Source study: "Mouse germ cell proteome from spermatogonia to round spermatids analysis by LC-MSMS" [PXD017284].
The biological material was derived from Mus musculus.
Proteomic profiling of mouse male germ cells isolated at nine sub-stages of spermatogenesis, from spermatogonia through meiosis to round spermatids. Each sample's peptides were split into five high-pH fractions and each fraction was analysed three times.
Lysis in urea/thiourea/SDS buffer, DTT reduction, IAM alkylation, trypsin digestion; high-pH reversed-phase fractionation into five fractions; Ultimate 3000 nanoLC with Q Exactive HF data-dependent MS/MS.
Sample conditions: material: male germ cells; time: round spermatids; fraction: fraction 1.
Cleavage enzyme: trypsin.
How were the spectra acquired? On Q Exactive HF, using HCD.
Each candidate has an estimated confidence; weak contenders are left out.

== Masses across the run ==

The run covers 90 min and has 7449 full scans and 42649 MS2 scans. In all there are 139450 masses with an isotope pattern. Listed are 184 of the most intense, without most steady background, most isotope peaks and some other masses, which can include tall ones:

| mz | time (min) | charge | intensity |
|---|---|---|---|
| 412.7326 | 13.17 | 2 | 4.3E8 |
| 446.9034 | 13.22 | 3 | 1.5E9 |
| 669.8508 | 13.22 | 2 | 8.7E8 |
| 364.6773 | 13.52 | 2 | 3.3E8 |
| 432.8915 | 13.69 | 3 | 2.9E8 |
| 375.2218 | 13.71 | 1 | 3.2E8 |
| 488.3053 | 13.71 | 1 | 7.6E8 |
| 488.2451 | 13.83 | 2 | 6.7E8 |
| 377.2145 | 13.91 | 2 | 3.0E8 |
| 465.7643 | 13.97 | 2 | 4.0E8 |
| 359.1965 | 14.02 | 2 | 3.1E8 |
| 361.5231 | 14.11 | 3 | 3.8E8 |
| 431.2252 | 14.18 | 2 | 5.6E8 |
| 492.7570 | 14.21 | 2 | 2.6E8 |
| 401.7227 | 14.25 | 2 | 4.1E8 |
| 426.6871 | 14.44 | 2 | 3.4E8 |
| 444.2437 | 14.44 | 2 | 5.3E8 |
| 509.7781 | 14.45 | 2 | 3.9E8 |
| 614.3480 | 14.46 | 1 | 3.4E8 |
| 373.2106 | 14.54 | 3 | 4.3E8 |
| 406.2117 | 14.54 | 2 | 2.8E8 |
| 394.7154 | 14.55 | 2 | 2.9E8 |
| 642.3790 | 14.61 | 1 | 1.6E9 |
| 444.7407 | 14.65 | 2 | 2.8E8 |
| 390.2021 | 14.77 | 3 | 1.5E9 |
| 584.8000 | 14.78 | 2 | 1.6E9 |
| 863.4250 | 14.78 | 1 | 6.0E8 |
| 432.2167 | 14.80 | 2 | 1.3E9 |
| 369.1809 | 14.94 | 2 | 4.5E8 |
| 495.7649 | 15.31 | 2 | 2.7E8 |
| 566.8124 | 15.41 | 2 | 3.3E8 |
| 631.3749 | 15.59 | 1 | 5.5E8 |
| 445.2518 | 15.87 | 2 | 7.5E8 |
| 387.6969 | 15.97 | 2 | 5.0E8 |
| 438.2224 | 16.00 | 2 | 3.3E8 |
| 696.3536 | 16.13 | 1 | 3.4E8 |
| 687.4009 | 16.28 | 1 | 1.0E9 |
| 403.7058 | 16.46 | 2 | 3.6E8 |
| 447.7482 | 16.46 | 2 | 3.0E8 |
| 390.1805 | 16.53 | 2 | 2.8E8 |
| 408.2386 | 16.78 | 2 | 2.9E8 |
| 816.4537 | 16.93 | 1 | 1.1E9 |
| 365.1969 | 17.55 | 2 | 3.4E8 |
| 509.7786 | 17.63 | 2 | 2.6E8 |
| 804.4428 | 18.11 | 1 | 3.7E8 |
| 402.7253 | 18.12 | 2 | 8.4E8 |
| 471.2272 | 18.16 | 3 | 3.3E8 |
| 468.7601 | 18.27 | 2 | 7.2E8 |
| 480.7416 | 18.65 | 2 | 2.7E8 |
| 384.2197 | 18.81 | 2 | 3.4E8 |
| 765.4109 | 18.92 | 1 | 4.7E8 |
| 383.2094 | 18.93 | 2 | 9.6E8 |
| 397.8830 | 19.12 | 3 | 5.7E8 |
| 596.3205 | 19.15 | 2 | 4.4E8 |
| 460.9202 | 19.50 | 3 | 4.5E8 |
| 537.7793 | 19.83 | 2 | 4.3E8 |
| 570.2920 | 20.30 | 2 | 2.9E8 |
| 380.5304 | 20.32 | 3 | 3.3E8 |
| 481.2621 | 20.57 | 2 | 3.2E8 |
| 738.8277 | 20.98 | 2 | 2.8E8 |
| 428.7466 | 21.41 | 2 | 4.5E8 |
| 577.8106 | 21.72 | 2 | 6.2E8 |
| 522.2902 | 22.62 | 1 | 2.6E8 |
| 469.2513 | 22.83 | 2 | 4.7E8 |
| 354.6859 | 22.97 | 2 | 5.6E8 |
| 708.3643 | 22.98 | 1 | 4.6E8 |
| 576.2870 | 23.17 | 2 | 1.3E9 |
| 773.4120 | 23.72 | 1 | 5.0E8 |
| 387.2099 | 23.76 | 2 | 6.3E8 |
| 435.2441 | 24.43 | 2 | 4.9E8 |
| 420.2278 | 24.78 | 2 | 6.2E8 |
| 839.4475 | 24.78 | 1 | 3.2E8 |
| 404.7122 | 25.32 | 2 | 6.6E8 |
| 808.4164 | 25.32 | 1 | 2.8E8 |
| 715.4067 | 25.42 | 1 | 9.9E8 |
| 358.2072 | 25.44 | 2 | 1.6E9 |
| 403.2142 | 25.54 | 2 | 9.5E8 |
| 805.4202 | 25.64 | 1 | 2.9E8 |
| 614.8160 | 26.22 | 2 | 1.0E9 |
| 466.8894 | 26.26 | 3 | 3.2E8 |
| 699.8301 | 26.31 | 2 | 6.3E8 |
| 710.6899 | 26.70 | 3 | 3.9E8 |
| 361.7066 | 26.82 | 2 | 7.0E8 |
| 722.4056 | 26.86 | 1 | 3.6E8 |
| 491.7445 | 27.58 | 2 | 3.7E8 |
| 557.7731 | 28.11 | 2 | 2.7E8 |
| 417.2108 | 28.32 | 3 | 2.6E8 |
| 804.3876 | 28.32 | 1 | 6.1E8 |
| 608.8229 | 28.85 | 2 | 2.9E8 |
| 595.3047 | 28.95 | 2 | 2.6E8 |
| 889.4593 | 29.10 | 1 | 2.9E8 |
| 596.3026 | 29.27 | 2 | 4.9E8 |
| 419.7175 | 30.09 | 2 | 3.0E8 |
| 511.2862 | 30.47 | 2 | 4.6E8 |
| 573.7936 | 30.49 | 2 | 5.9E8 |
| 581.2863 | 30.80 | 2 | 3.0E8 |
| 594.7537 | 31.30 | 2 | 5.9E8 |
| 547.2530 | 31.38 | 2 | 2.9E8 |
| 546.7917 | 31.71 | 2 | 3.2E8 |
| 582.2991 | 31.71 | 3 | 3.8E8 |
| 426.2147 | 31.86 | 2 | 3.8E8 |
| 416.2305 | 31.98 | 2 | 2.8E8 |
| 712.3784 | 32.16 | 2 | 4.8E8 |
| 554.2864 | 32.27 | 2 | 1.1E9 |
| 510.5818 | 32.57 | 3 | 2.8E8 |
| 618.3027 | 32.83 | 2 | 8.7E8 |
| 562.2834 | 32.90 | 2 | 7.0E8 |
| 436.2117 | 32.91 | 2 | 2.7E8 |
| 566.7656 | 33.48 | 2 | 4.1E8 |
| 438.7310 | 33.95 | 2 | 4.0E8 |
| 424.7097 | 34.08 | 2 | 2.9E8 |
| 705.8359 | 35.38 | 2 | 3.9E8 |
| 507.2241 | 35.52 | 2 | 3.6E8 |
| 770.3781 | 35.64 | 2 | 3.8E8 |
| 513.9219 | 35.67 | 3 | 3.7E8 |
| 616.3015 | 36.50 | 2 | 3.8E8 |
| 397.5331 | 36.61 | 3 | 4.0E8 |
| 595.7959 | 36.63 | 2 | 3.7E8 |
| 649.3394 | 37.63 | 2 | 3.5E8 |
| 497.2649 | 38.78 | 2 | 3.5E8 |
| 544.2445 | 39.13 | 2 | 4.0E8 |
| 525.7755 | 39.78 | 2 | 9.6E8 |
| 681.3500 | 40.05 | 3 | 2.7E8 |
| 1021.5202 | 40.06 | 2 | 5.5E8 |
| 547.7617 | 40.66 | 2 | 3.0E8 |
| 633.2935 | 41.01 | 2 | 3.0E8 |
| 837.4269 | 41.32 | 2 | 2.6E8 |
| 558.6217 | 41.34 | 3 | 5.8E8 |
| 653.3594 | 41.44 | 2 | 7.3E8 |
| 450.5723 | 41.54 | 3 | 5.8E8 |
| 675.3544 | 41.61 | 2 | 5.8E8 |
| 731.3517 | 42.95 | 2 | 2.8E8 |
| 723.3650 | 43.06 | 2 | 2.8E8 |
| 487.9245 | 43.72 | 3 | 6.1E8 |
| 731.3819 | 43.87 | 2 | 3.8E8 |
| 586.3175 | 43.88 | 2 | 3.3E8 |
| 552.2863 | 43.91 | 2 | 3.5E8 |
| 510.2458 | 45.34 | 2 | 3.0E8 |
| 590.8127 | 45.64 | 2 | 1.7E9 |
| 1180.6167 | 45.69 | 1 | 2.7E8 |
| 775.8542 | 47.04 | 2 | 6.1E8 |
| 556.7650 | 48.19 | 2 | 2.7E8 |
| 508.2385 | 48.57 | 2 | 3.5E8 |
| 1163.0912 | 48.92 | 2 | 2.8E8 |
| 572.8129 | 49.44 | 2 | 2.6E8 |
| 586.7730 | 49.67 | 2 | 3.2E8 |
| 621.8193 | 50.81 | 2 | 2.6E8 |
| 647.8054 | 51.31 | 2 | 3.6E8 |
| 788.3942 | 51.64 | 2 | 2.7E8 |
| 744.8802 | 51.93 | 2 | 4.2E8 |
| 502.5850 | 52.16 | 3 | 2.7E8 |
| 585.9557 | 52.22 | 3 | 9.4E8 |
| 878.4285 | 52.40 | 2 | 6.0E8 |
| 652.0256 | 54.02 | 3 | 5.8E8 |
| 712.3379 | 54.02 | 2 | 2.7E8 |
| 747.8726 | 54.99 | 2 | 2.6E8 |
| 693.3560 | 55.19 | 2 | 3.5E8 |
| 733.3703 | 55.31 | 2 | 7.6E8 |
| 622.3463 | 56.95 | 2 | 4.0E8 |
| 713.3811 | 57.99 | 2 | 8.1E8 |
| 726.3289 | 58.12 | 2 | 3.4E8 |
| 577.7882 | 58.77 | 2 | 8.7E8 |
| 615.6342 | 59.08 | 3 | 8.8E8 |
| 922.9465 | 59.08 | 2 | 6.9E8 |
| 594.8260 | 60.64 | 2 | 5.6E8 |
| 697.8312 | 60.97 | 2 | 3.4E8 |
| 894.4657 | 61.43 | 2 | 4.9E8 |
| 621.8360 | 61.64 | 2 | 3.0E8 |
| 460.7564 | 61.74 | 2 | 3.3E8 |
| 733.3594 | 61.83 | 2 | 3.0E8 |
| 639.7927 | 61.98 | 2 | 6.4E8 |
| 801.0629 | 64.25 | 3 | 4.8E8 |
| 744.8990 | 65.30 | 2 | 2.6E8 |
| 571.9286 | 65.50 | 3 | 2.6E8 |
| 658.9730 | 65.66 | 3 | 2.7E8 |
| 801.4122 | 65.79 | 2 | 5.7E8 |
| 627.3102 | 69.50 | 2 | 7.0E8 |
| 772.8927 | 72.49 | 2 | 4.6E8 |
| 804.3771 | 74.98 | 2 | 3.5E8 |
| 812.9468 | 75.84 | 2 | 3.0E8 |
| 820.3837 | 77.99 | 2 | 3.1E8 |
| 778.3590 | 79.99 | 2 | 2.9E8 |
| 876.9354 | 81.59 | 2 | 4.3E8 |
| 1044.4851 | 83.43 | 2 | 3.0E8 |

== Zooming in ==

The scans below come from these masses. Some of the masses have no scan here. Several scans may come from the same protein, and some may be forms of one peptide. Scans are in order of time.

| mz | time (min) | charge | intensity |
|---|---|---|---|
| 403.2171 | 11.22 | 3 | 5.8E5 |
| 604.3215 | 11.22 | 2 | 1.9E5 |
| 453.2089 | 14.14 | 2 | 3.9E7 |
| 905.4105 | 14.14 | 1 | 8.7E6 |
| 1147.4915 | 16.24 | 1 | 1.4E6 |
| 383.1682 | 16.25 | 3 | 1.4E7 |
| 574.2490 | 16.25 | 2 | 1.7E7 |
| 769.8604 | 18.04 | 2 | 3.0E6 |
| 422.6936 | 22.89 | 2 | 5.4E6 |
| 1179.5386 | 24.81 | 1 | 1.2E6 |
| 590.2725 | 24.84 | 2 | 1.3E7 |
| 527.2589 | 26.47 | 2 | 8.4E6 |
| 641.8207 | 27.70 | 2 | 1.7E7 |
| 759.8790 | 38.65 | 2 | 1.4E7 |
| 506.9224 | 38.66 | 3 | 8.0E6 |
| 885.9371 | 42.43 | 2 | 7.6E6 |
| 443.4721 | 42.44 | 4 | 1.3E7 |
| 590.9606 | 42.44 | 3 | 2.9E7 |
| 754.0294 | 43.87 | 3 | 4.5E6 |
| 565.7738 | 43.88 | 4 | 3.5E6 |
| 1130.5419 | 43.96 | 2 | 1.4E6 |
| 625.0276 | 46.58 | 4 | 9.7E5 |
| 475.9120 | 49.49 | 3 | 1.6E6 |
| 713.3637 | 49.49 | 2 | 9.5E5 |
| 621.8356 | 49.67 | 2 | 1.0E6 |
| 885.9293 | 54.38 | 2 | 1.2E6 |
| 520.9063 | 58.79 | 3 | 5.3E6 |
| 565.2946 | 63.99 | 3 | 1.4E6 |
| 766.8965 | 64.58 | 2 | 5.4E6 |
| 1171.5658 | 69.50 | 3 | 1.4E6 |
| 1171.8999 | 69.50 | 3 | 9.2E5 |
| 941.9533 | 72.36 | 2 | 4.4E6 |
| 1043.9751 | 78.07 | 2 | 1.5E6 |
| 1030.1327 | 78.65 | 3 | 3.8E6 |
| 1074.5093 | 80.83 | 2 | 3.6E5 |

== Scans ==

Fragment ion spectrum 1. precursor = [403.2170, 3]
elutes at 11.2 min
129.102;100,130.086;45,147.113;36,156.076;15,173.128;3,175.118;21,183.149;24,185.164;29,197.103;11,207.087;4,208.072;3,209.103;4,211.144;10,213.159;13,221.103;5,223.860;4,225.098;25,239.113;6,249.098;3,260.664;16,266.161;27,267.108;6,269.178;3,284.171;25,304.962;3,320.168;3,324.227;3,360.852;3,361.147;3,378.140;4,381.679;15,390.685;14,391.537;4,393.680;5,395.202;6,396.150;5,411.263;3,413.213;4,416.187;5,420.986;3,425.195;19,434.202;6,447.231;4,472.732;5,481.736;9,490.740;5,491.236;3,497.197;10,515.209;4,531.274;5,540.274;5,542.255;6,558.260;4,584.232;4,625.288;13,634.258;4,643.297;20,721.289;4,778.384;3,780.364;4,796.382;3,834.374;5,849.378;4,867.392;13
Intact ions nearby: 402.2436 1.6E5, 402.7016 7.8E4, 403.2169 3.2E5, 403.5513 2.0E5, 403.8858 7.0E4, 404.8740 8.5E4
Peak labels:
y1-H2O	129.10
y1-NH3	130.09
y1	147.11
b2-NH3	211.14
y2-H2O	266.16
y2	284.17
b3-NH3	324.23
internal-EEH-H2O	378.14
y6-H2O 2+	381.68
y6 2+	390.69
y3-H2O	395.20
internal-EEH	396.15
b4-NH3	411.26
y3	413.21
y7-H2O 2+	425.20
y7 2+	434.20
y8-H2O 2+	481.74
y8 2+	490.74
internal-HTEE	497.20
b9 2+	531.27
y9 2+	540.27
y4	542.26
y5-H2O	625.29
y5	643.30
y6	780.36
y7-H2O	849.38
y7	867.39
Assignment: KVLSHTEEHK
ID confidence: 99%
Other possibilities: -
Source protein: Very-long-chain (3R)-3-hydroxyacyl-CoA dehydratase 2 (Hacd2, Q9D3B1)

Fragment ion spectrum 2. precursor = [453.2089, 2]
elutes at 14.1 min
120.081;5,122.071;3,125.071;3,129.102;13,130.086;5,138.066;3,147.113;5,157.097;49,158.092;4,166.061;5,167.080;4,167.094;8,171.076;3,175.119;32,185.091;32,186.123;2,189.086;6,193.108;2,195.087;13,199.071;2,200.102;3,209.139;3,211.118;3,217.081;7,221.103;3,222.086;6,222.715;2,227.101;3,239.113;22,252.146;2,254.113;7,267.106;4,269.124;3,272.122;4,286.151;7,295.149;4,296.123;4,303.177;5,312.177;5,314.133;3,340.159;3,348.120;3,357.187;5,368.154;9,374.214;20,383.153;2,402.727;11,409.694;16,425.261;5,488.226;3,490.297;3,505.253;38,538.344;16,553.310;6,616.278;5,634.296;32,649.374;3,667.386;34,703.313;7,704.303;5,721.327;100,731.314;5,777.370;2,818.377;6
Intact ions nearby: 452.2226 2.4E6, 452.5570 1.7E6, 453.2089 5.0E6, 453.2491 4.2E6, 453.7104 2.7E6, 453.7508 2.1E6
Peak labels:
a2	157.10
y1-NH3	158.09
b2-H2O	167.08
y1	175.12
b2	185.09
internal-SE-CO	189.09
internal-SE-H2O	199.07
internal-AQ	200.10
internal-SE	217.08
b3-H2O	254.11
b3	272.12
y2-NH3	286.15
internal-PSE-H2O	296.12
y2	303.18
internal-PSE	314.13
internal-SEM	348.12
y3-NH3	357.19
y3	374.21
b4-H2O	383.15
y7 2+	409.69
y4-NH3	488.23
y4	505.25
y5	634.30
y6-H2O	703.31
y6-NH3	704.30
y6	721.33
y7	818.38
Assignment: SPSEMAQR
ID confidence: 99%
Other possibilities: -
Source protein: PAS domain-containing serine/threonine-protein kinase (Pask, Q8CEE6)
Another precursor seems to contribute: THELLHR, 2+, precursor 453.25. Ions: b2 239.11, y2 312.18, b3 368.15, y3 425.26, y4 538.34, y5 667.39

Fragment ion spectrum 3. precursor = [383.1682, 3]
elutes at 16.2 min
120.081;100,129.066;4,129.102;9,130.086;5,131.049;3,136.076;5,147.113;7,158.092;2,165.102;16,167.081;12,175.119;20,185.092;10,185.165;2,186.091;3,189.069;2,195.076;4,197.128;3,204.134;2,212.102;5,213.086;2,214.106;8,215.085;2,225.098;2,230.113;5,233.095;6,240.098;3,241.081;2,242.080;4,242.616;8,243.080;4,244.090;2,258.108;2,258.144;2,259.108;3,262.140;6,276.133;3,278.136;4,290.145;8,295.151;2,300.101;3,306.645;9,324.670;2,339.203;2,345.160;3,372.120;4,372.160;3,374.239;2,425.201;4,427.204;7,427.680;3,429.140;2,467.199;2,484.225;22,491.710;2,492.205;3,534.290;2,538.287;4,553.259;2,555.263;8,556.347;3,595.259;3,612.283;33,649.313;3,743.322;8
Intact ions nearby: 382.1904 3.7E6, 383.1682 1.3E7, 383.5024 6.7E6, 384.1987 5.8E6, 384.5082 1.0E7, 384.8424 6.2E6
Peak labels:
immonium F	120.08
internal-GA	129.07
y1-NH3	158.09
y1	175.12
internal-MG	189.07
y3 2+	214.11
internal-QE-CO	230.11
internal-QE-H2O	240.10
y4 2+	242.62
internal-QE	258.11
b2-NH3	259.11
b2	276.13
y5 2+	278.14
y2	290.15
y6 2+	306.65
y3	427.20
y8-H2O 2+	427.68
y4-NH3	467.20
y4	484.23
y9-H2O 2+	491.71
y9-NH3 2+	492.21
y5	555.26
y6-NH3	595.26
y6	612.28
y7	743.32
Assignment: FQEMGAGHDR
ID confidence: 99%
Other possibilities: -
Source protein: PAS domain-containing serine/threonine-protein kinase (Pask, Q8CEE6)

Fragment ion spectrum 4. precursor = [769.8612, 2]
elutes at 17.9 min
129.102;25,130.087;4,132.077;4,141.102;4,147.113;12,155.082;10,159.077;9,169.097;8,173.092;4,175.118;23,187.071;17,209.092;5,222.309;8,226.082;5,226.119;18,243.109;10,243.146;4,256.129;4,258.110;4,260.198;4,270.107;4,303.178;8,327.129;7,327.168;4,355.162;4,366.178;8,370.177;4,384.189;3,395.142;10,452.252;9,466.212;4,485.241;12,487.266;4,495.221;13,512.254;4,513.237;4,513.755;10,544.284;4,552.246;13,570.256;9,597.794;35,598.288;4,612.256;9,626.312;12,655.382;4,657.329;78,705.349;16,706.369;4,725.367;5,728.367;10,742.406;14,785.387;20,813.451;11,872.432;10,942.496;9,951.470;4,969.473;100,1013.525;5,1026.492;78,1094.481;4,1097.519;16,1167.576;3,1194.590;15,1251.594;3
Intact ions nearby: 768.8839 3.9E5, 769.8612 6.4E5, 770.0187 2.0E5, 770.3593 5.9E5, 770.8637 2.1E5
Peak labels: no assignments
Assignment: no reliable match

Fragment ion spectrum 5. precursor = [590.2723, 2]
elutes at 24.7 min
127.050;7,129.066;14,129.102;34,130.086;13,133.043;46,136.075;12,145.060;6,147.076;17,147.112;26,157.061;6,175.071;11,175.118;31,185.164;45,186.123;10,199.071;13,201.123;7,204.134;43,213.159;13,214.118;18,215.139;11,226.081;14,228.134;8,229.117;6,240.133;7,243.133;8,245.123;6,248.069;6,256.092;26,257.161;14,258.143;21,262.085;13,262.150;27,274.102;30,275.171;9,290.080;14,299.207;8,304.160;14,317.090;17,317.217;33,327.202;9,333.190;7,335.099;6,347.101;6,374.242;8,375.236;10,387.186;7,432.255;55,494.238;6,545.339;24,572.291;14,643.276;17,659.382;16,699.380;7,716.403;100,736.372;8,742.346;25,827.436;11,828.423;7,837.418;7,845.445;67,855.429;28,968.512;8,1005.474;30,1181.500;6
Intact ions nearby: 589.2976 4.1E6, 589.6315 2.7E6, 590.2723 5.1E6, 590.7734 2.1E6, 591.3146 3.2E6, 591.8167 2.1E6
Peak labels:
immonium C(cam)	133.04
a2	147.08
b2-H2O	157.06
b2	175.07
y1	175.12
internal-GIS-H2O	240.13
y2-NH3	245.12
internal-GIS	258.14
y2	262.15
b3-H2O	317.09
b3	335.10
internal-C(cam)EG	347.10
y3	375.24
y4	432.26
y9-H2O 2+	494.24
y5	545.34
y6	659.38
y7-NH3	699.38
y7	716.40
y8-H2O	827.44
y8-NH3	828.42
y8	845.45
y9	1005.47
Assignment: SSC(cam)EGNLGISR
ID confidence: 99%
Other possibilities: -
Source protein: PAS domain-containing serine/threonine-protein kinase (Pask, Q8CEE6)

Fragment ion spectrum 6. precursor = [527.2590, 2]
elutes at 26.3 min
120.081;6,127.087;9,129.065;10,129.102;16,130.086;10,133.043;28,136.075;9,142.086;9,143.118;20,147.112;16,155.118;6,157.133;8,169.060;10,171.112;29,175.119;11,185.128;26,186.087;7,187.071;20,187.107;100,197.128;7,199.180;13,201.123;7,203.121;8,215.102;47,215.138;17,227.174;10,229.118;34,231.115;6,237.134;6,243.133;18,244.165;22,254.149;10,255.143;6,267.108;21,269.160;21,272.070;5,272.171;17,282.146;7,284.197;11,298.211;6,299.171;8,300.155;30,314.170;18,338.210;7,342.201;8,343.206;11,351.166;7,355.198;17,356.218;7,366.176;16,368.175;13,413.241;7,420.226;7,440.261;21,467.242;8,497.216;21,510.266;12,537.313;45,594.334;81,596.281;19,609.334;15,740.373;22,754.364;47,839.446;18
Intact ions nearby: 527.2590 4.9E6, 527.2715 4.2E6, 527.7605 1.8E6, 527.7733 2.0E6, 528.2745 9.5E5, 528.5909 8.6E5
Peak labels:
immonium C(cam)	133.04
b2-H2O	169.06
y1	175.12
b2	187.07
y2-NH3	255.14
y5 2+	269.16
y2	272.17
b3-H2O	282.15
b3	300.16
y3	343.21
y4	440.26
y5	537.31
y6	594.33
y7	754.36
Assignment: EGLC(cam)GPPAPR
ID confidence: 99%
Other possibilities: -
Source protein: PAS domain-containing serine/threonine-protein kinase (Pask, Q8CEE6)
Another precursor seems to contribute: DVVMVHEPK, 2+, precursor 527.27. Ions: y1 147.11, b2 215.10, y2 244.17, b3 314.17, y4 510.27, y5 609.33, y6 740.37, y7 839.45

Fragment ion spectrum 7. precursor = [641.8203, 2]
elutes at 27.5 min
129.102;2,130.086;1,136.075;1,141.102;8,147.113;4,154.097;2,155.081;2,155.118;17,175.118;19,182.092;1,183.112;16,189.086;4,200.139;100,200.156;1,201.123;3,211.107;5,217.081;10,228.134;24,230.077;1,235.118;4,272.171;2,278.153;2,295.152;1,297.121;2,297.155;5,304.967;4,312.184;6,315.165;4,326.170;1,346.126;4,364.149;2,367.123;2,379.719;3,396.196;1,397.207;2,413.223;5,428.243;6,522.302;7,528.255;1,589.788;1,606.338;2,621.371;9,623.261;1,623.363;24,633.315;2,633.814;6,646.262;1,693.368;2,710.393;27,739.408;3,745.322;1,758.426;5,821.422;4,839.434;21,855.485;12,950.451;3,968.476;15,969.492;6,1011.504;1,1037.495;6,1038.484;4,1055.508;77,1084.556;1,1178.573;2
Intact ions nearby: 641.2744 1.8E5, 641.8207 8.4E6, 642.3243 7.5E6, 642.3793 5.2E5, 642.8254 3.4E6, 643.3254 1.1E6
Peak labels:
y1	175.12
internal-IS-H2O	183.11
internal-SE-CO	189.09
a2	200.14
internal-IS	201.12
b2-NH3	211.11
internal-SE	217.08
b2	228.13
y2-NH3	295.15
b3-H2O	297.16
y5 2+	312.18
b3	315.17
internal-SEE	346.13
y3-NH3	396.20
y3	413.22
y9 2+	528.26
y5-NH3	606.34
y5	623.36
prec-NH3 2+	633.32
y6-NH3	693.37
y6	710.39
y7-H2O	821.42
y7	839.43
y8	968.48
y9-H2O	1037.50
y9-NH3	1038.48
y9	1055.51
Assignment: NISEESPLTHR
ID confidence: 99%
Other possibilities: -
Source protein: PAS domain-containing serine/threonine-protein kinase (Pask, Q8CEE6)
Another precursor seems to contribute: QADNPHVALYR, 2+, precursor 642.33. Ions: y4 522.30, y5 621.37, y6 758.43, y7 855.49, y9 1084.56

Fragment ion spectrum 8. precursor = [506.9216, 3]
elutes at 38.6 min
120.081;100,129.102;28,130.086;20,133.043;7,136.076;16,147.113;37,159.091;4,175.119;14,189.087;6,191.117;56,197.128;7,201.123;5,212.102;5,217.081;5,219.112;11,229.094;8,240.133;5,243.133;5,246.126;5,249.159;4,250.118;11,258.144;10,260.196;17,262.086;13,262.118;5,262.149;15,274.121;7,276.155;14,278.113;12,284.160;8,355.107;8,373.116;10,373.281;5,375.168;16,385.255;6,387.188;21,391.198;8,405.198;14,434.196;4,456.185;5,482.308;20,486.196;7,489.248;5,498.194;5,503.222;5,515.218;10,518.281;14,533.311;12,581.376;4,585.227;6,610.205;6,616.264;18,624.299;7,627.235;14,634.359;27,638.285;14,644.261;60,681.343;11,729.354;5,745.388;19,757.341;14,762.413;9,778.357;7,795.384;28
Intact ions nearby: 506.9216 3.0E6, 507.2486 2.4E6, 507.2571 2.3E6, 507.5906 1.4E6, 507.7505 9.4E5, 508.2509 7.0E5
Peak labels:
y1-H2O	129.10
y1-NH3	130.09
immonium C(cam)	133.04
y1	147.11
y2	260.20
y3	373.28
internal-TC(cam)L	375.17
b7-H2O 2+	434.20
b4-NH3	498.19
b4	515.22
y4	533.31
a5	616.26
b5-NH3	627.24
y5	634.36
b5	644.26
a6	729.35
y6-NH3	745.39
b6	757.34
y6	762.41
Assignment: NDREELQTC(cam)LIK
ID confidence: 99%
Other possibilities: -
Source protein: PAS domain-containing serine/threonine-protein kinase (Pask, Q8CEE6)
Another precursor seems to contribute: AFNYIEEK, 2+, precursor 507.25. Ions: b2 219.11, y2 276.16, y3 405.20, y4 518.28, y5 681.34, y6 795.38

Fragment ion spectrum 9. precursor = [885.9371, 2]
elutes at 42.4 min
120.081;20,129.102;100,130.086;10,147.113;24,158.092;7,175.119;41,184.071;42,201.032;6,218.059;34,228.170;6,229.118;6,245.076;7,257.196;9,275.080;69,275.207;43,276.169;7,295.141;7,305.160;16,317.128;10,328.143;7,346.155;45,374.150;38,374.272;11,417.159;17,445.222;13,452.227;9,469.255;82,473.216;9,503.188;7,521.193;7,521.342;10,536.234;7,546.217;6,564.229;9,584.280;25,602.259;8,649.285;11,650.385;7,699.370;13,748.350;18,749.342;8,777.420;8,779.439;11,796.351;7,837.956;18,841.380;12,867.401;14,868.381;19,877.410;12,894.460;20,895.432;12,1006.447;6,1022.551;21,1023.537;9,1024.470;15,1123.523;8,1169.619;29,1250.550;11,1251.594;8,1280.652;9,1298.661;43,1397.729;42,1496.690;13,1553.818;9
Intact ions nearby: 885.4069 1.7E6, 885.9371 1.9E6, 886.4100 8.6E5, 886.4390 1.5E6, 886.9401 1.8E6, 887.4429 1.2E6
Peak labels:
immonium F	120.08
y1-H2O	129.10
y1-NH3	130.09
y1	147.11
b2	218.06
internal-VK	228.17
internal-VE	229.12
internal-DE	245.08
y2-H2O	257.20
b3	275.08
y2	275.21
internal-FK	276.17
internal-C(cam)GV	317.13
a4	346.16
b4	374.15
y3	374.27
a5	445.22
b5	473.22
y4	521.34
b6	602.26
y5	650.39
y11 2+	699.37
y13 2+	777.42
y7	894.46
y8	1022.55
y9	1169.62
y10-H2O	1280.65
y10	1298.66
y11	1397.73
y13	1553.82
Assignment: GC(cam)GVVEFKDEEFVKK
ID confidence: 99%
Other possibilities: -
Source protein: Myelin expression factor 2 (Myef2, Q8C854)

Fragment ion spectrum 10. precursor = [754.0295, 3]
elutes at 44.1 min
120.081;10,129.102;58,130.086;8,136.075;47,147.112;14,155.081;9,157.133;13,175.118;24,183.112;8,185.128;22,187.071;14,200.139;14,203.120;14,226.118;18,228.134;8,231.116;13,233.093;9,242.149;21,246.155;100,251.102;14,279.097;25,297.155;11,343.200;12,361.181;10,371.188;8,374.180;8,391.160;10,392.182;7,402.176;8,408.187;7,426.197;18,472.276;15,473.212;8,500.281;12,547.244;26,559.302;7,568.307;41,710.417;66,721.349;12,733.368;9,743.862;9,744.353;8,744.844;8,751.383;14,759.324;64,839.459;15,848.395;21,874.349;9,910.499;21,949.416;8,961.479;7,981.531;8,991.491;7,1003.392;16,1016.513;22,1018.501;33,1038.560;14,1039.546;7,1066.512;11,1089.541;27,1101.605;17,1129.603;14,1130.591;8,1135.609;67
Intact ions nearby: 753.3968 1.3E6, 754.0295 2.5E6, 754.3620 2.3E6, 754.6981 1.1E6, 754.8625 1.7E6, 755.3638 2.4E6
Peak labels:
immonium Y	136.08
y1	175.12
y2	246.16
a2	251.10
b2	279.10
y3	361.18
b3	392.18
y5	547.24
b13 2+	751.38
y7	759.32
y8	874.35
y18 2+	991.49
y9	1003.39
b9	1016.51
a10	1101.61
b10	1129.60
Assignment: YDLSGRPLNIKEDPDGEN(deam)AR
ID confidence: 99%
Other possibilities: -
Source protein: Myelin expression factor 2 (Myef2, Q8C854)

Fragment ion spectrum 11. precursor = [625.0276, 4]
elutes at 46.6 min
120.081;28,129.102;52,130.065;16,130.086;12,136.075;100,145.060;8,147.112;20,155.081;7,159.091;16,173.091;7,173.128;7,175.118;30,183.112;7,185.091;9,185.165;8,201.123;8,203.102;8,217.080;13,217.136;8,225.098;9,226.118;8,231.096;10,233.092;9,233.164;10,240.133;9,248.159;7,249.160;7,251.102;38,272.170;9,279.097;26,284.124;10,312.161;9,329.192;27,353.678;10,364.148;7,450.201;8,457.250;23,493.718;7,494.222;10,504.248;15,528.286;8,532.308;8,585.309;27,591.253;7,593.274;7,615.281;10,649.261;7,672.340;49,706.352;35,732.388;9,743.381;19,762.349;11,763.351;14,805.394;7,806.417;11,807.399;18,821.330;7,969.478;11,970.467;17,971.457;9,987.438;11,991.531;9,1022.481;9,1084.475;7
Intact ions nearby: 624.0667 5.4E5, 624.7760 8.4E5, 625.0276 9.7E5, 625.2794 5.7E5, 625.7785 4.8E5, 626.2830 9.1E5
Peak labels:
b2	145.06
immonium W	159.09
y1	175.12
y2	272.17
internal-PGE	284.12
y3	329.19
y4	457.25
y5	528.29
y6	585.31
y7	672.34
y8	743.38
Assignment: SGPGEMNSDAQHNWELASGAQGPR picked at isotope +1
ID confidence: 90%
Other possibilities: -
Source protein: PAS domain-containing serine/threonine-protein kinase (Pask, Q8CEE6)

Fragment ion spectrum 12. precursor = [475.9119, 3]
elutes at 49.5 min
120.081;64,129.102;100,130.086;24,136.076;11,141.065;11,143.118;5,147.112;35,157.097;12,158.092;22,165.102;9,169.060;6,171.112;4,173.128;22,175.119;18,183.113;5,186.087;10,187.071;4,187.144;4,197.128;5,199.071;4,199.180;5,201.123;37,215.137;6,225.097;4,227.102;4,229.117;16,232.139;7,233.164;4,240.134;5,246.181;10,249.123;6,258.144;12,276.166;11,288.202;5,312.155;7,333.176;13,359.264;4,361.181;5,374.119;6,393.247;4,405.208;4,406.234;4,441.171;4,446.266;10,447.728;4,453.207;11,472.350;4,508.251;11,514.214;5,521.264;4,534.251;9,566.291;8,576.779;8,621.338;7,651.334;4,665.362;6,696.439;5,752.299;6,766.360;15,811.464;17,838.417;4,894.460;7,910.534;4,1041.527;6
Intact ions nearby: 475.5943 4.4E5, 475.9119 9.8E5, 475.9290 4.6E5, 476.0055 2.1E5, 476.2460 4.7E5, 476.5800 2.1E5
Peak labels:
immonium F	120.08
a2	129.10
y1-NH3	130.09
y1	147.11
b2	157.10
y3 2+	197.13
internal-VE-CO	201.12
internal-VE	229.12
y2	246.18
internal-DEE	374.12
y3	393.25
y7 2+	447.73
y8 2+	521.26
y9-H2O 2+	576.78
y5	651.33
y6	766.36
y7	894.46
y8	1041.53
Assignment: GVVEFKDEEFVK
ID confidence: 99%
Other possibilities: -
Source protein: Myelin expression factor 2 (Myef2, Q8C854)

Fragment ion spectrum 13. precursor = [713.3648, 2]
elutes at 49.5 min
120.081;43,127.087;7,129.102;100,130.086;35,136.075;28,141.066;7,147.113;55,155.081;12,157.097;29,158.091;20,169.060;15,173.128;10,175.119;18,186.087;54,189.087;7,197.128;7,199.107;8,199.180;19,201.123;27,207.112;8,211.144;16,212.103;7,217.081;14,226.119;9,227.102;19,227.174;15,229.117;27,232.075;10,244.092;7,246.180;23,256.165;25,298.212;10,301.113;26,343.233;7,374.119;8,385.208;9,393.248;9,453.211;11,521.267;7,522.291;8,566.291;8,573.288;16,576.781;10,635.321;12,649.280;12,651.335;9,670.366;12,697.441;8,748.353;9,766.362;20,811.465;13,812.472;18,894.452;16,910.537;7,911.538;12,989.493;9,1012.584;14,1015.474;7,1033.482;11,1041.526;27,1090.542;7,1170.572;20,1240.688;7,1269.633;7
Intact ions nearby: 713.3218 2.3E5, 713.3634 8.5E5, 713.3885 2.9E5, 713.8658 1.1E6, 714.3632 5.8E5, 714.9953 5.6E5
Same neutral mass as scan 12, at another charge and at about the same time. Shared peaks include scan 12's y1, y2, y3, y5, y6, y7, y8 and y8 2+.
Peak labels:
immonium F	120.08
a2	129.10
y1-NH3	130.09
y1	147.11
b2	157.10
internal-VE-CO	201.12
internal-VE	229.12
y2	246.18
b3	256.17
internal-DEE	374.12
b4	385.21
y3	393.25
y8 2+	521.27
y4	522.29
y9-H2O 2+	576.78
y10 2+	635.32
y5	651.34
y6-H2O	748.35
y6	766.36
y7	894.45
b9-H2O	1015.47
b9	1033.48
y8	1041.53
y9	1170.57
y10	1269.63
Assignment: GVVEFKDEEFVK
ID confidence: 99%
Other possibilities: -
Source protein: Myelin expression factor 2 (Myef2, Q8C854)

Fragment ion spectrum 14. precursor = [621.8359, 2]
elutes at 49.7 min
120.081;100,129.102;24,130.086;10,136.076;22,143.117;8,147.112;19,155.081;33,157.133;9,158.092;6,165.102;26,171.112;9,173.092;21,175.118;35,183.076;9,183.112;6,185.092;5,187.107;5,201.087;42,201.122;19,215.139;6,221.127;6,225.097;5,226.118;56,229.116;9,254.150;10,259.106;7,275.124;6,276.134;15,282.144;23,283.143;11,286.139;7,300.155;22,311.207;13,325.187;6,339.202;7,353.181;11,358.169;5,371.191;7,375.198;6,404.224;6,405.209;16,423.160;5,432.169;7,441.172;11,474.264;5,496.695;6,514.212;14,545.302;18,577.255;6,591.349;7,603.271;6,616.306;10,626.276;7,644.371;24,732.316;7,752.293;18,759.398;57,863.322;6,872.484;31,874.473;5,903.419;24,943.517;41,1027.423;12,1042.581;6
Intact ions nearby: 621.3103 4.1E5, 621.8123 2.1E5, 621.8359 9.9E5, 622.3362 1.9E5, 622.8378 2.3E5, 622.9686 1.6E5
Peak labels:
y1-NH3	158.09
a2	173.09
y1	175.12
b2-H2O	183.08
b2	201.09
b3-H2O	282.14
internal-DVA	286.14
b3	300.16
b4-H2O	353.18
y3-NH3	358.17
b4	371.19
y3	375.20
y4	474.26
y5	545.30
y6	644.37
y7	759.40
y8	872.48
y9	943.52
y10	1042.58
Assignment: EAVAIDVAVAER
ID confidence: 99%
Other possibilities: -
Source protein: Hydroxyacylglutathione hydrolase-like protein (Haghl, Q9DB32)

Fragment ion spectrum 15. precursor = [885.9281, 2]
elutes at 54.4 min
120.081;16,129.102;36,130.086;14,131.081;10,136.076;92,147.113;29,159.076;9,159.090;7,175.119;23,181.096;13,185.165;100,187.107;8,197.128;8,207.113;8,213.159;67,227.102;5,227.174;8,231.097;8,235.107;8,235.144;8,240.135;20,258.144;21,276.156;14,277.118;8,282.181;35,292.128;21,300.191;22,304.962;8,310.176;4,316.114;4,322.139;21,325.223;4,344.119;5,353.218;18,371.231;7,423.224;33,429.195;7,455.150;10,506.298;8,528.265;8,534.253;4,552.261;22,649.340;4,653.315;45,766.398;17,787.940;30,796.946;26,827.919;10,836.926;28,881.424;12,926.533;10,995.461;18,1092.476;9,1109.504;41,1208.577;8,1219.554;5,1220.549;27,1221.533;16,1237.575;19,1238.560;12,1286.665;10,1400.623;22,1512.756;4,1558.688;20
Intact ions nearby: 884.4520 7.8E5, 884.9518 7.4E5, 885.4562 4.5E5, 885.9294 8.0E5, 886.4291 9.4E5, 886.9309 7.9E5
Peak labels:
immonium F	120.08
y1-H2O	129.10
y1-NH3	130.09
internal-SA-CO	131.08
immonium Y	136.08
y1	147.11
internal-SA	159.08
a2	185.17
internal-VS	187.11
internal-AY-CO	207.11
b2	213.16
internal-TE	231.10
internal-AY	235.11
y2-H2O	258.14
y2	276.16
internal-EF	277.12
b3-H2O	282.18
internal-YQ	292.13
b3	300.19
internal-SAY	322.14
internal-NND	344.12
b4-H2O	353.22
b4	371.23
y3	423.22
y4-H2O	534.25
y4	552.26
y5	653.32
y6	766.40
y7	881.42
y8	995.46
y9-NH3	1092.48
y9	1109.50
y10-H2O	1219.55
y10-NH3	1220.55
y10	1237.58
y11	1400.62
y13	1558.69
Assignment: LVSAYQNNDITEFEK
ID confidence: 99%
Other possibilities: -
Source protein: COP9 signalosome complex subunit 2 (Cops2, P61202)

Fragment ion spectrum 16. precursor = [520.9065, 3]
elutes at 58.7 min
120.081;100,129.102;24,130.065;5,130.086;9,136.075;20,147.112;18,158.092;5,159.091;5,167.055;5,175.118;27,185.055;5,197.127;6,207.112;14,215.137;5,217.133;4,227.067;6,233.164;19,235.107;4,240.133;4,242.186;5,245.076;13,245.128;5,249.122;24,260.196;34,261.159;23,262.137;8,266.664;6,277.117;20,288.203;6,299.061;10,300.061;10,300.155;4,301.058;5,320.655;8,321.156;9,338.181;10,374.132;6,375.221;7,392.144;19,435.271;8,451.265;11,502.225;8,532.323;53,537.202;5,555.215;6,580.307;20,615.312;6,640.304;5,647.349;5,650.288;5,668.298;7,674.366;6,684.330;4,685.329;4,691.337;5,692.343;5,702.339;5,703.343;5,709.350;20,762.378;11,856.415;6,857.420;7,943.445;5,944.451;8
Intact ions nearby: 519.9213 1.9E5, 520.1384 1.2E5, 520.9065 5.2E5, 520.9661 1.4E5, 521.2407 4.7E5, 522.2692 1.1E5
Peak labels:
immonium F	120.08
y1-NH3	158.09
y1	175.12
y4 2+	266.66
y2	288.20
y3	435.27
y4	532.32
b5-H2O	537.20
b5	555.22
a6	640.30
y5	647.35
b6-H2O	650.29
b6	668.30
y6	762.38
Assignment: TNHSN(deam)IMDDPFIR
ID confidence: 65%
Other possibilities: TN(deam)HSNIMDDPFIR, 35%
Source protein: COP9 signalosome complex subunit 2 (Cops2, P61202)

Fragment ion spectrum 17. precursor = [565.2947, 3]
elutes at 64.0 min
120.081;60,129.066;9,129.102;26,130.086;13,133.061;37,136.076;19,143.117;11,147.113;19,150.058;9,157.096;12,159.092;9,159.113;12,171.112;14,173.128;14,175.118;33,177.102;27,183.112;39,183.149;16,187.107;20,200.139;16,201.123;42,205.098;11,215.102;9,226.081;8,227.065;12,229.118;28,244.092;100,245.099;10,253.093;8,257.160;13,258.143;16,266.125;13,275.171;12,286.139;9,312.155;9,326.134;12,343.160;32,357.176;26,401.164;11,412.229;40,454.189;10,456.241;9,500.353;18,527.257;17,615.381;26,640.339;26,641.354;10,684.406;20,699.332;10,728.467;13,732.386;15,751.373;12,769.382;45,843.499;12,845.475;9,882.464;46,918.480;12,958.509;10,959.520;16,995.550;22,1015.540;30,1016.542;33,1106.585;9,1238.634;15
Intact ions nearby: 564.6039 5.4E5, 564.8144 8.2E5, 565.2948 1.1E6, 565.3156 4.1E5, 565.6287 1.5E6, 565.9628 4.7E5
Peak labels:
y1-H2O	129.10
y1-NH3	130.09
y1	147.11
a2	201.12
b2	229.12
y2-H2O	257.16
y2-NH3	258.14
y2	275.17
internal-DQV	343.16
b3	357.18
y3	412.23
b4	456.24
y4	527.26
y5	640.34
b6	699.33
y6-H2O	751.37
y6	769.38
y7	882.46
y8	995.55
y9-NH3	1106.59
y10	1238.63
Assignment: IDQVN(deam)QLLELDHQK
ID confidence: 98%
Other possibilities: -
Source protein: COP9 signalosome complex subunit 2 (Cops2, P61202)

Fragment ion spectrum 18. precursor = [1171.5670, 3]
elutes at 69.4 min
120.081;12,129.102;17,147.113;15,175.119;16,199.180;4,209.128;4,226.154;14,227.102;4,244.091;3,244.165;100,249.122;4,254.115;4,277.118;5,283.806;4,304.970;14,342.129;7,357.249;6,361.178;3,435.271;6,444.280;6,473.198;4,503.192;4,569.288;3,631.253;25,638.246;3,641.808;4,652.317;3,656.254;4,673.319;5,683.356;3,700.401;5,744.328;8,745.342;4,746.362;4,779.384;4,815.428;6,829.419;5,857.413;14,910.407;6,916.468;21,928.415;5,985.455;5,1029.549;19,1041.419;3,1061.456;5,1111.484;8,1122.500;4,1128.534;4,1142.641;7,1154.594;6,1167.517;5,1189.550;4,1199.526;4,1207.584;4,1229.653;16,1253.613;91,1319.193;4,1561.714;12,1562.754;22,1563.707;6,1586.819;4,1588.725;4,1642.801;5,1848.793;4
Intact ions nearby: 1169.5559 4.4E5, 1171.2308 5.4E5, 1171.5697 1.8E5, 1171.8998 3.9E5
Peak labels:
y1-H2O	129.10
y1	147.11
a2	199.18
y2-H2O	226.15
y2	244.17
internal-PED	342.13
y3	357.25
y4	444.28
internal-TDQQ	473.20
internal-PSSAC(cam)	503.19
internal-PSLGVD	569.29
internal-PSSAC(cam)Q	631.25
internal-PEDGEQ	656.25
y6	700.40
y7	815.43
a8	829.42
b8	857.41
y8	916.47
y9	1029.55
y10	1142.64
b11	1154.59
y11	1229.65
Assignment: ILPSSAC(cam)QPSLGVDSNPEDGEQSLLTDQQSIPK picked at isotope +2
ID confidence: 90%
Other possibilities: -
Source protein: PAS domain-containing serine/threonine-protein kinase (Pask, Q8CEE6)

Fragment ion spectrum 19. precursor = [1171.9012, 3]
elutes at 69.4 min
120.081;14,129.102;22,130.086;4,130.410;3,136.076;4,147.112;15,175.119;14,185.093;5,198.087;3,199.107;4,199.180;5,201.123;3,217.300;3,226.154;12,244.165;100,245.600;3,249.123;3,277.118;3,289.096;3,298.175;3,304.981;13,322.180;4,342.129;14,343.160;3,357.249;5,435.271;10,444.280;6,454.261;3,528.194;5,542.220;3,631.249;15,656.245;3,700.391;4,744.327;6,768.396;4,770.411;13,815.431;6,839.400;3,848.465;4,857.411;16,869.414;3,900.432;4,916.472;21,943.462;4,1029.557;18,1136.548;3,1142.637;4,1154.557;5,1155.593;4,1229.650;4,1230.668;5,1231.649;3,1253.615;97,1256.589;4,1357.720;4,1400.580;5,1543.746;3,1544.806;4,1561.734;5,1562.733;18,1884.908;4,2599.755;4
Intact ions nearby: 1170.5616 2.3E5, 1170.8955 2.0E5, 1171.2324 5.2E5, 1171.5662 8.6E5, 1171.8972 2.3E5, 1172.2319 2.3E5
Peak labels:
y1-H2O	129.10
y1-NH3	130.09
y1	147.11
a2	199.18
y2-H2O	226.15
y2	244.17
internal-LPS	298.18
internal-PED	342.13
internal-PSSA	343.16
y3	357.25
y4	444.28
internal-PEDGE	528.19
internal-PSSAC(cam)Q	631.25
y6	700.39
y7	815.43
b8-H2O	839.40
b8	857.41
y8	916.47
y9	1029.56
y10	1142.64
y12	1357.72
y17	1884.91
Assignment: ILPSSAC(cam)QPSLGVDSNPEDGEQSLLTDQQSIPK picked at isotope +3
ID confidence: 90%
Other possibilities: -
Source protein: PAS domain-containing serine/threonine-protein kinase (Pask, Q8CEE6)

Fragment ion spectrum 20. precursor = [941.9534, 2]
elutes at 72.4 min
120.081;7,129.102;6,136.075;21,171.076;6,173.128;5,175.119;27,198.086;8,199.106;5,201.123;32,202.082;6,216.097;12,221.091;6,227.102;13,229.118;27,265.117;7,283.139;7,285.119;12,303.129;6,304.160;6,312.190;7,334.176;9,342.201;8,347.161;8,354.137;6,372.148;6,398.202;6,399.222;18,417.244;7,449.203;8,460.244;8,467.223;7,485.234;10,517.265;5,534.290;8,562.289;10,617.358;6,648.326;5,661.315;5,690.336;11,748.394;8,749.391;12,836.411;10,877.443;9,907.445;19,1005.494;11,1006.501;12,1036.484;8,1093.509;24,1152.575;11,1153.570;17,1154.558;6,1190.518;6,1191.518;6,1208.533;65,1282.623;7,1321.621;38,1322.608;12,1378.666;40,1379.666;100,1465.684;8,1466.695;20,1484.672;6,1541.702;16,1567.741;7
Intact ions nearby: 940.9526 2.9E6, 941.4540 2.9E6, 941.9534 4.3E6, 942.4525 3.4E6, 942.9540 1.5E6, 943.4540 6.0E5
Peak labels:
immonium Y	136.08
y1	175.12
a2	201.12
internal-GY	221.09
b2	229.12
internal-LGY	334.18
b3	342.20
b4	399.22
internal-GYLN(deam)	449.20
a5	534.29
b5	562.29
y6	648.33
y13 2+	661.32
y8	836.41
y9	907.45
y10	1036.48
y11	1093.51
y12-H2O	1190.52
y12-NH3	1191.52
y12	1208.53
y13	1321.62
b13	1322.61
y14	1484.67
y15	1541.70
Assignment: DLLGYLN(deam)GEASTSASIDR
ID confidence: 99%
Other possibilities: -
Source protein: Parafibromin (Cdc73, Q8JZM7)

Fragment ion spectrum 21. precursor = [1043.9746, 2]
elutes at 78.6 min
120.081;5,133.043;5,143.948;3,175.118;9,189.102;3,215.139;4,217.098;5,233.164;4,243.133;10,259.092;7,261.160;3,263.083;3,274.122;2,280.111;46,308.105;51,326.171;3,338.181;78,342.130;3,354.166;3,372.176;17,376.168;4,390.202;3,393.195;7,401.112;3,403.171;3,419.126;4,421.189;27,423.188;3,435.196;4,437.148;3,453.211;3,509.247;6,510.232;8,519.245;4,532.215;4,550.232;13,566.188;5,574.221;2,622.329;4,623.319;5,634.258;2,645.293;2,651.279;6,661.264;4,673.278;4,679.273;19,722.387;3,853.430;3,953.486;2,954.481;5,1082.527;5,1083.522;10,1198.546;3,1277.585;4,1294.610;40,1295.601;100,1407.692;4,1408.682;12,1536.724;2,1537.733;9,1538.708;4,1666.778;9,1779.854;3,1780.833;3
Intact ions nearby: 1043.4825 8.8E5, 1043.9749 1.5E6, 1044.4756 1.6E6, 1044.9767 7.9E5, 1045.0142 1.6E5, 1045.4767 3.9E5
Peak labels:
immonium F	120.08
a1	133.04
y1	175.12
internal-IE-CO	215.14
internal-FI-CO	233.16
internal-IE	243.13
internal-EE	259.09
internal-FI	261.16
a2	280.11
b2	308.11
internal-IPD	326.17
y2	338.18
internal-PDE	342.13
internal-IEE-H2O	354.17
internal-IEE	372.18
internal-FIE	390.20
a3	393.20
b3	421.19
y3	453.21
y4	510.23
internal-FIEE	519.25
b4-H2O	532.22
b4	550.23
internal-PDETM	574.22
y5	623.32
a5	651.28
b5-H2O	661.26
b5	679.27
y6	722.39
y7	853.43
y8	954.48
y9	1083.52
y10	1198.55
y11-H2O	1277.59
y11	1295.60
y12	1408.68
y13	1537.73
y14	1666.78
y15	1779.85
Assignment: C(cam)FIEEIPDETMVIGN(deam)YR
ID confidence: 99%
Other possibilities: -
Source protein: Transmembrane emp24 domain-containing protein 4 (Tmed4, Q8R1V4) (or a close relative)

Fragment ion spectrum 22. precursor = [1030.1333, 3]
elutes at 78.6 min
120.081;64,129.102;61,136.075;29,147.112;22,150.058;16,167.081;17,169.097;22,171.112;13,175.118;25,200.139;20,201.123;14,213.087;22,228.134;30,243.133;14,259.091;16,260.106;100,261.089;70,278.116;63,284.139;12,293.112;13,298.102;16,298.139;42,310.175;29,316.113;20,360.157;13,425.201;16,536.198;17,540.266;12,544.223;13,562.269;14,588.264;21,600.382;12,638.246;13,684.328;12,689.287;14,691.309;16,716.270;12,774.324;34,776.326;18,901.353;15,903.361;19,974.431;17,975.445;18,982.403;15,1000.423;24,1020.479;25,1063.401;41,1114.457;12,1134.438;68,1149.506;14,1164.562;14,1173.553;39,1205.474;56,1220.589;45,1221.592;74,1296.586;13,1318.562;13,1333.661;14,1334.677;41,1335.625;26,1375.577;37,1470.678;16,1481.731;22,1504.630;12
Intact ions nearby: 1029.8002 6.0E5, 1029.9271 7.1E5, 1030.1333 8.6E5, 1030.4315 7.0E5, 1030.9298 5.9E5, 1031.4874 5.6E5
Peak labels:
immonium F	120.08
y1-H2O	129.10
immonium Y	136.08
y1	147.11
b2	200.14
internal-EGE-H2O	298.10
internal-PAE	298.14
y2	310.18
internal-EGE	316.11
y3	425.20
internal-PAELE	540.27
y4	588.26
internal-PWFEE	689.29
y6	774.32
internal-PWFEES	776.33
y7	903.36
b8	975.45
y8	1063.40
y9	1134.44
b10	1173.55
y10	1205.47
y11	1318.56
y12	1375.58
b13	1470.68
y13	1504.63
Assignment: AKPWFEESPTPAELEGLAAC(cam)EGEYDYK picked at isotope +1
ID confidence: 99%
Other possibilities: -
Source protein: PAS domain-containing serine/threonine-protein kinase (Pask, Q8CEE6)

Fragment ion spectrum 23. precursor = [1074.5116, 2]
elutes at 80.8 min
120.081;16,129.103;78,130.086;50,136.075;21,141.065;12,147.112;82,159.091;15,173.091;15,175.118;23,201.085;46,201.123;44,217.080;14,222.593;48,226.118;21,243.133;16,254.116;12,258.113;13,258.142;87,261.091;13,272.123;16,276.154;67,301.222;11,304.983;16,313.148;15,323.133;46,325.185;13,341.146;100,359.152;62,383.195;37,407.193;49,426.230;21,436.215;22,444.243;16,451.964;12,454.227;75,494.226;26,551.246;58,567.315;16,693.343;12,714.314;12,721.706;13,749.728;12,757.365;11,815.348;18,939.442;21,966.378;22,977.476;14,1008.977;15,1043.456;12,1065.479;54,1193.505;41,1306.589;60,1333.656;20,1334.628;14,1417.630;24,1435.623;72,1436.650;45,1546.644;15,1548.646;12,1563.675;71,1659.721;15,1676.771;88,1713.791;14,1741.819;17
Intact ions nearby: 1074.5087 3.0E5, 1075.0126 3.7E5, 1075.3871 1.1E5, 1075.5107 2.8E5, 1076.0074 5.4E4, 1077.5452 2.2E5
Peak labels:
y1-H2O	129.10
y1-NH3	130.09
immonium Y	136.08
y1	147.11
a2	173.09
b2	201.09
internal-SI	201.12
internal-EL	243.13
b3-H2O	254.12
y2-H2O	258.14
internal-ME	261.09
b3	272.12
y2	276.15
b4-H2O	341.15
b4	359.15
y3	407.19
b5-H2O	454.23
y4	494.23
y5	551.25
b6-H2O	567.32
y6	714.31
y7	815.35
y8	966.38
y10	1193.51
y11	1306.59
b12	1333.66
y12-H2O	1417.63
y12	1435.62
y13-NH3	1546.64
y13	1563.68
y14	1676.77
b16	1741.82
Assignment: EAASILQELQVETYGSMEK plus a sodium ion in place of a proton (+21.982 Da), site not determined
ID confidence: 90%
Other possibilities: -
Source protein: 26S proteasome non-ATPase regulatory subunit 12 (Psmd12, Q9D8W5)

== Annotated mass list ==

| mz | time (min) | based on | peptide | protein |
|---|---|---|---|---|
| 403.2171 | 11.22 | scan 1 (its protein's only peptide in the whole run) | KVLSHTEEHK | Hacd2 (rests on one peptide) |
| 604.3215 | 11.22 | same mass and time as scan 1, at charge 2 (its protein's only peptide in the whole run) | KVLSHTEEHK | Hacd2 (rests on one peptide) |
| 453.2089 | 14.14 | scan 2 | SPSEMAQR | Pask |
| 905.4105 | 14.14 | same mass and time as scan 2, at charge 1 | SPSEMAQR | Pask |
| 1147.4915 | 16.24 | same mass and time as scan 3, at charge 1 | FQEMGAGHDR | Pask |
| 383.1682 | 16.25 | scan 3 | FQEMGAGHDR | Pask |
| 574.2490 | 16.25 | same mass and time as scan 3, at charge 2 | FQEMGAGHDR | Pask |
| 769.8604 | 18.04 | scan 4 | unlabelled | - |
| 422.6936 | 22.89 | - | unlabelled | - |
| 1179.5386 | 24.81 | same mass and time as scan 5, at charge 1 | SSC(cam)EGNLGISR | Pask |
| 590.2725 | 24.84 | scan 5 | SSC(cam)EGNLGISR | Pask |
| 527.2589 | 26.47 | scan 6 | EGLC(cam)GPPAPR | Pask |
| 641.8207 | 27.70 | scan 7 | NISEESPLTHR | Pask |
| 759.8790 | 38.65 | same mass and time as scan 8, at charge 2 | NDREELQTC(cam)LIK | Pask |
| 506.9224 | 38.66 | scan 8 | NDREELQTC(cam)LIK | Pask |
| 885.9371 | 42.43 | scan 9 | GC(cam)GVVEFKDEEFVKK | Myef2 |
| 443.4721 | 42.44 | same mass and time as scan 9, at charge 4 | GC(cam)GVVEFKDEEFVKK | Myef2 |
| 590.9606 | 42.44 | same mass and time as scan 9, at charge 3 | GC(cam)GVVEFKDEEFVKK | Myef2 |
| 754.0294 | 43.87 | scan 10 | YDLSGRPLNIKEDPDGEN(deam)AR | Myef2 |
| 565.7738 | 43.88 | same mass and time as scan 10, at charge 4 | YDLSGRPLNIKEDPDGEN(deam)AR | Myef2 |
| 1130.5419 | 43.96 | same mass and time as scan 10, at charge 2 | YDLSGRPLNIKEDPDGEN(deam)AR | Myef2 |
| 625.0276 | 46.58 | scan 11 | SGPGEMNSDAQHNWELASGAQGPR picked at isotope +1 | Pask |
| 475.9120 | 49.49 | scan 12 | GVVEFKDEEFVK | Myef2 |
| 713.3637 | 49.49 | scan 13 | GVVEFKDEEFVK | Myef2 |
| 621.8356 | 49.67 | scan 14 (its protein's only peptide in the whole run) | EAVAIDVAVAER | Haghl (rests on one peptide) |
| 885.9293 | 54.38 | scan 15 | LVSAYQNNDITEFEK | Cops2 |
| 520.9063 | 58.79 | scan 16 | TNHSN(deam)IMDDPFIR (site uncertain) | Cops2 |
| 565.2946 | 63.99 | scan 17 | IDQVN(deam)QLLELDHQK | Cops2 |
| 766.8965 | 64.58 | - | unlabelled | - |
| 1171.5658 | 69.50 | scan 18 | ILPSSAC(cam)QPSLGVDSNPEDGEQSLLTDQQSIPK picked at isotope +2 | Pask |
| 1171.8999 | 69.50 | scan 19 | ILPSSAC(cam)QPSLGVDSNPEDGEQSLLTDQQSIPK picked at isotope +3 | Pask |
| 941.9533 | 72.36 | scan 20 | DLLGYLN(deam)GEASTSASIDR | Cdc73 |
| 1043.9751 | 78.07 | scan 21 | C(cam)FIEEIPDETMVIGN(deam)YR | Tmed4 (or a close relative) |
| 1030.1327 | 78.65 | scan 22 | AKPWFEESPTPAELEGLAAC(cam)EGEYDYK picked at isotope +1 | Pask |
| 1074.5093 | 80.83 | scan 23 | EAASILQELQVETYGSMEK plus a sodium ion in place of a proton (+21.982 Da), site not determined | Psmd12 |

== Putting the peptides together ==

- Scans 2, 3, 5, 6, 7, 8, 11, 18, 19 and 22: 9 peptides of PAS domain-containing serine/threonine-protein kinase (Pask, Q8CEE6). These scans cover residues 413-436, 474-506, 539-549, 715-726, 732-742, 876-885, 1032-1058 and 1347-1364 of its 1383 residues.
- Scans 9, 10, 12 and 13: 3 peptides of Myelin expression factor 2 (Myef2, Q8C854). These scans cover residues 133-147 and 155-174 of its 591 residues.
- Scans 15, 16 and 17: 3 peptides of COP9 signalosome complex subunit 2 (Cops2, P61202). These scans cover residues 314-328, 332-344 and 402-415 of its 443 residues.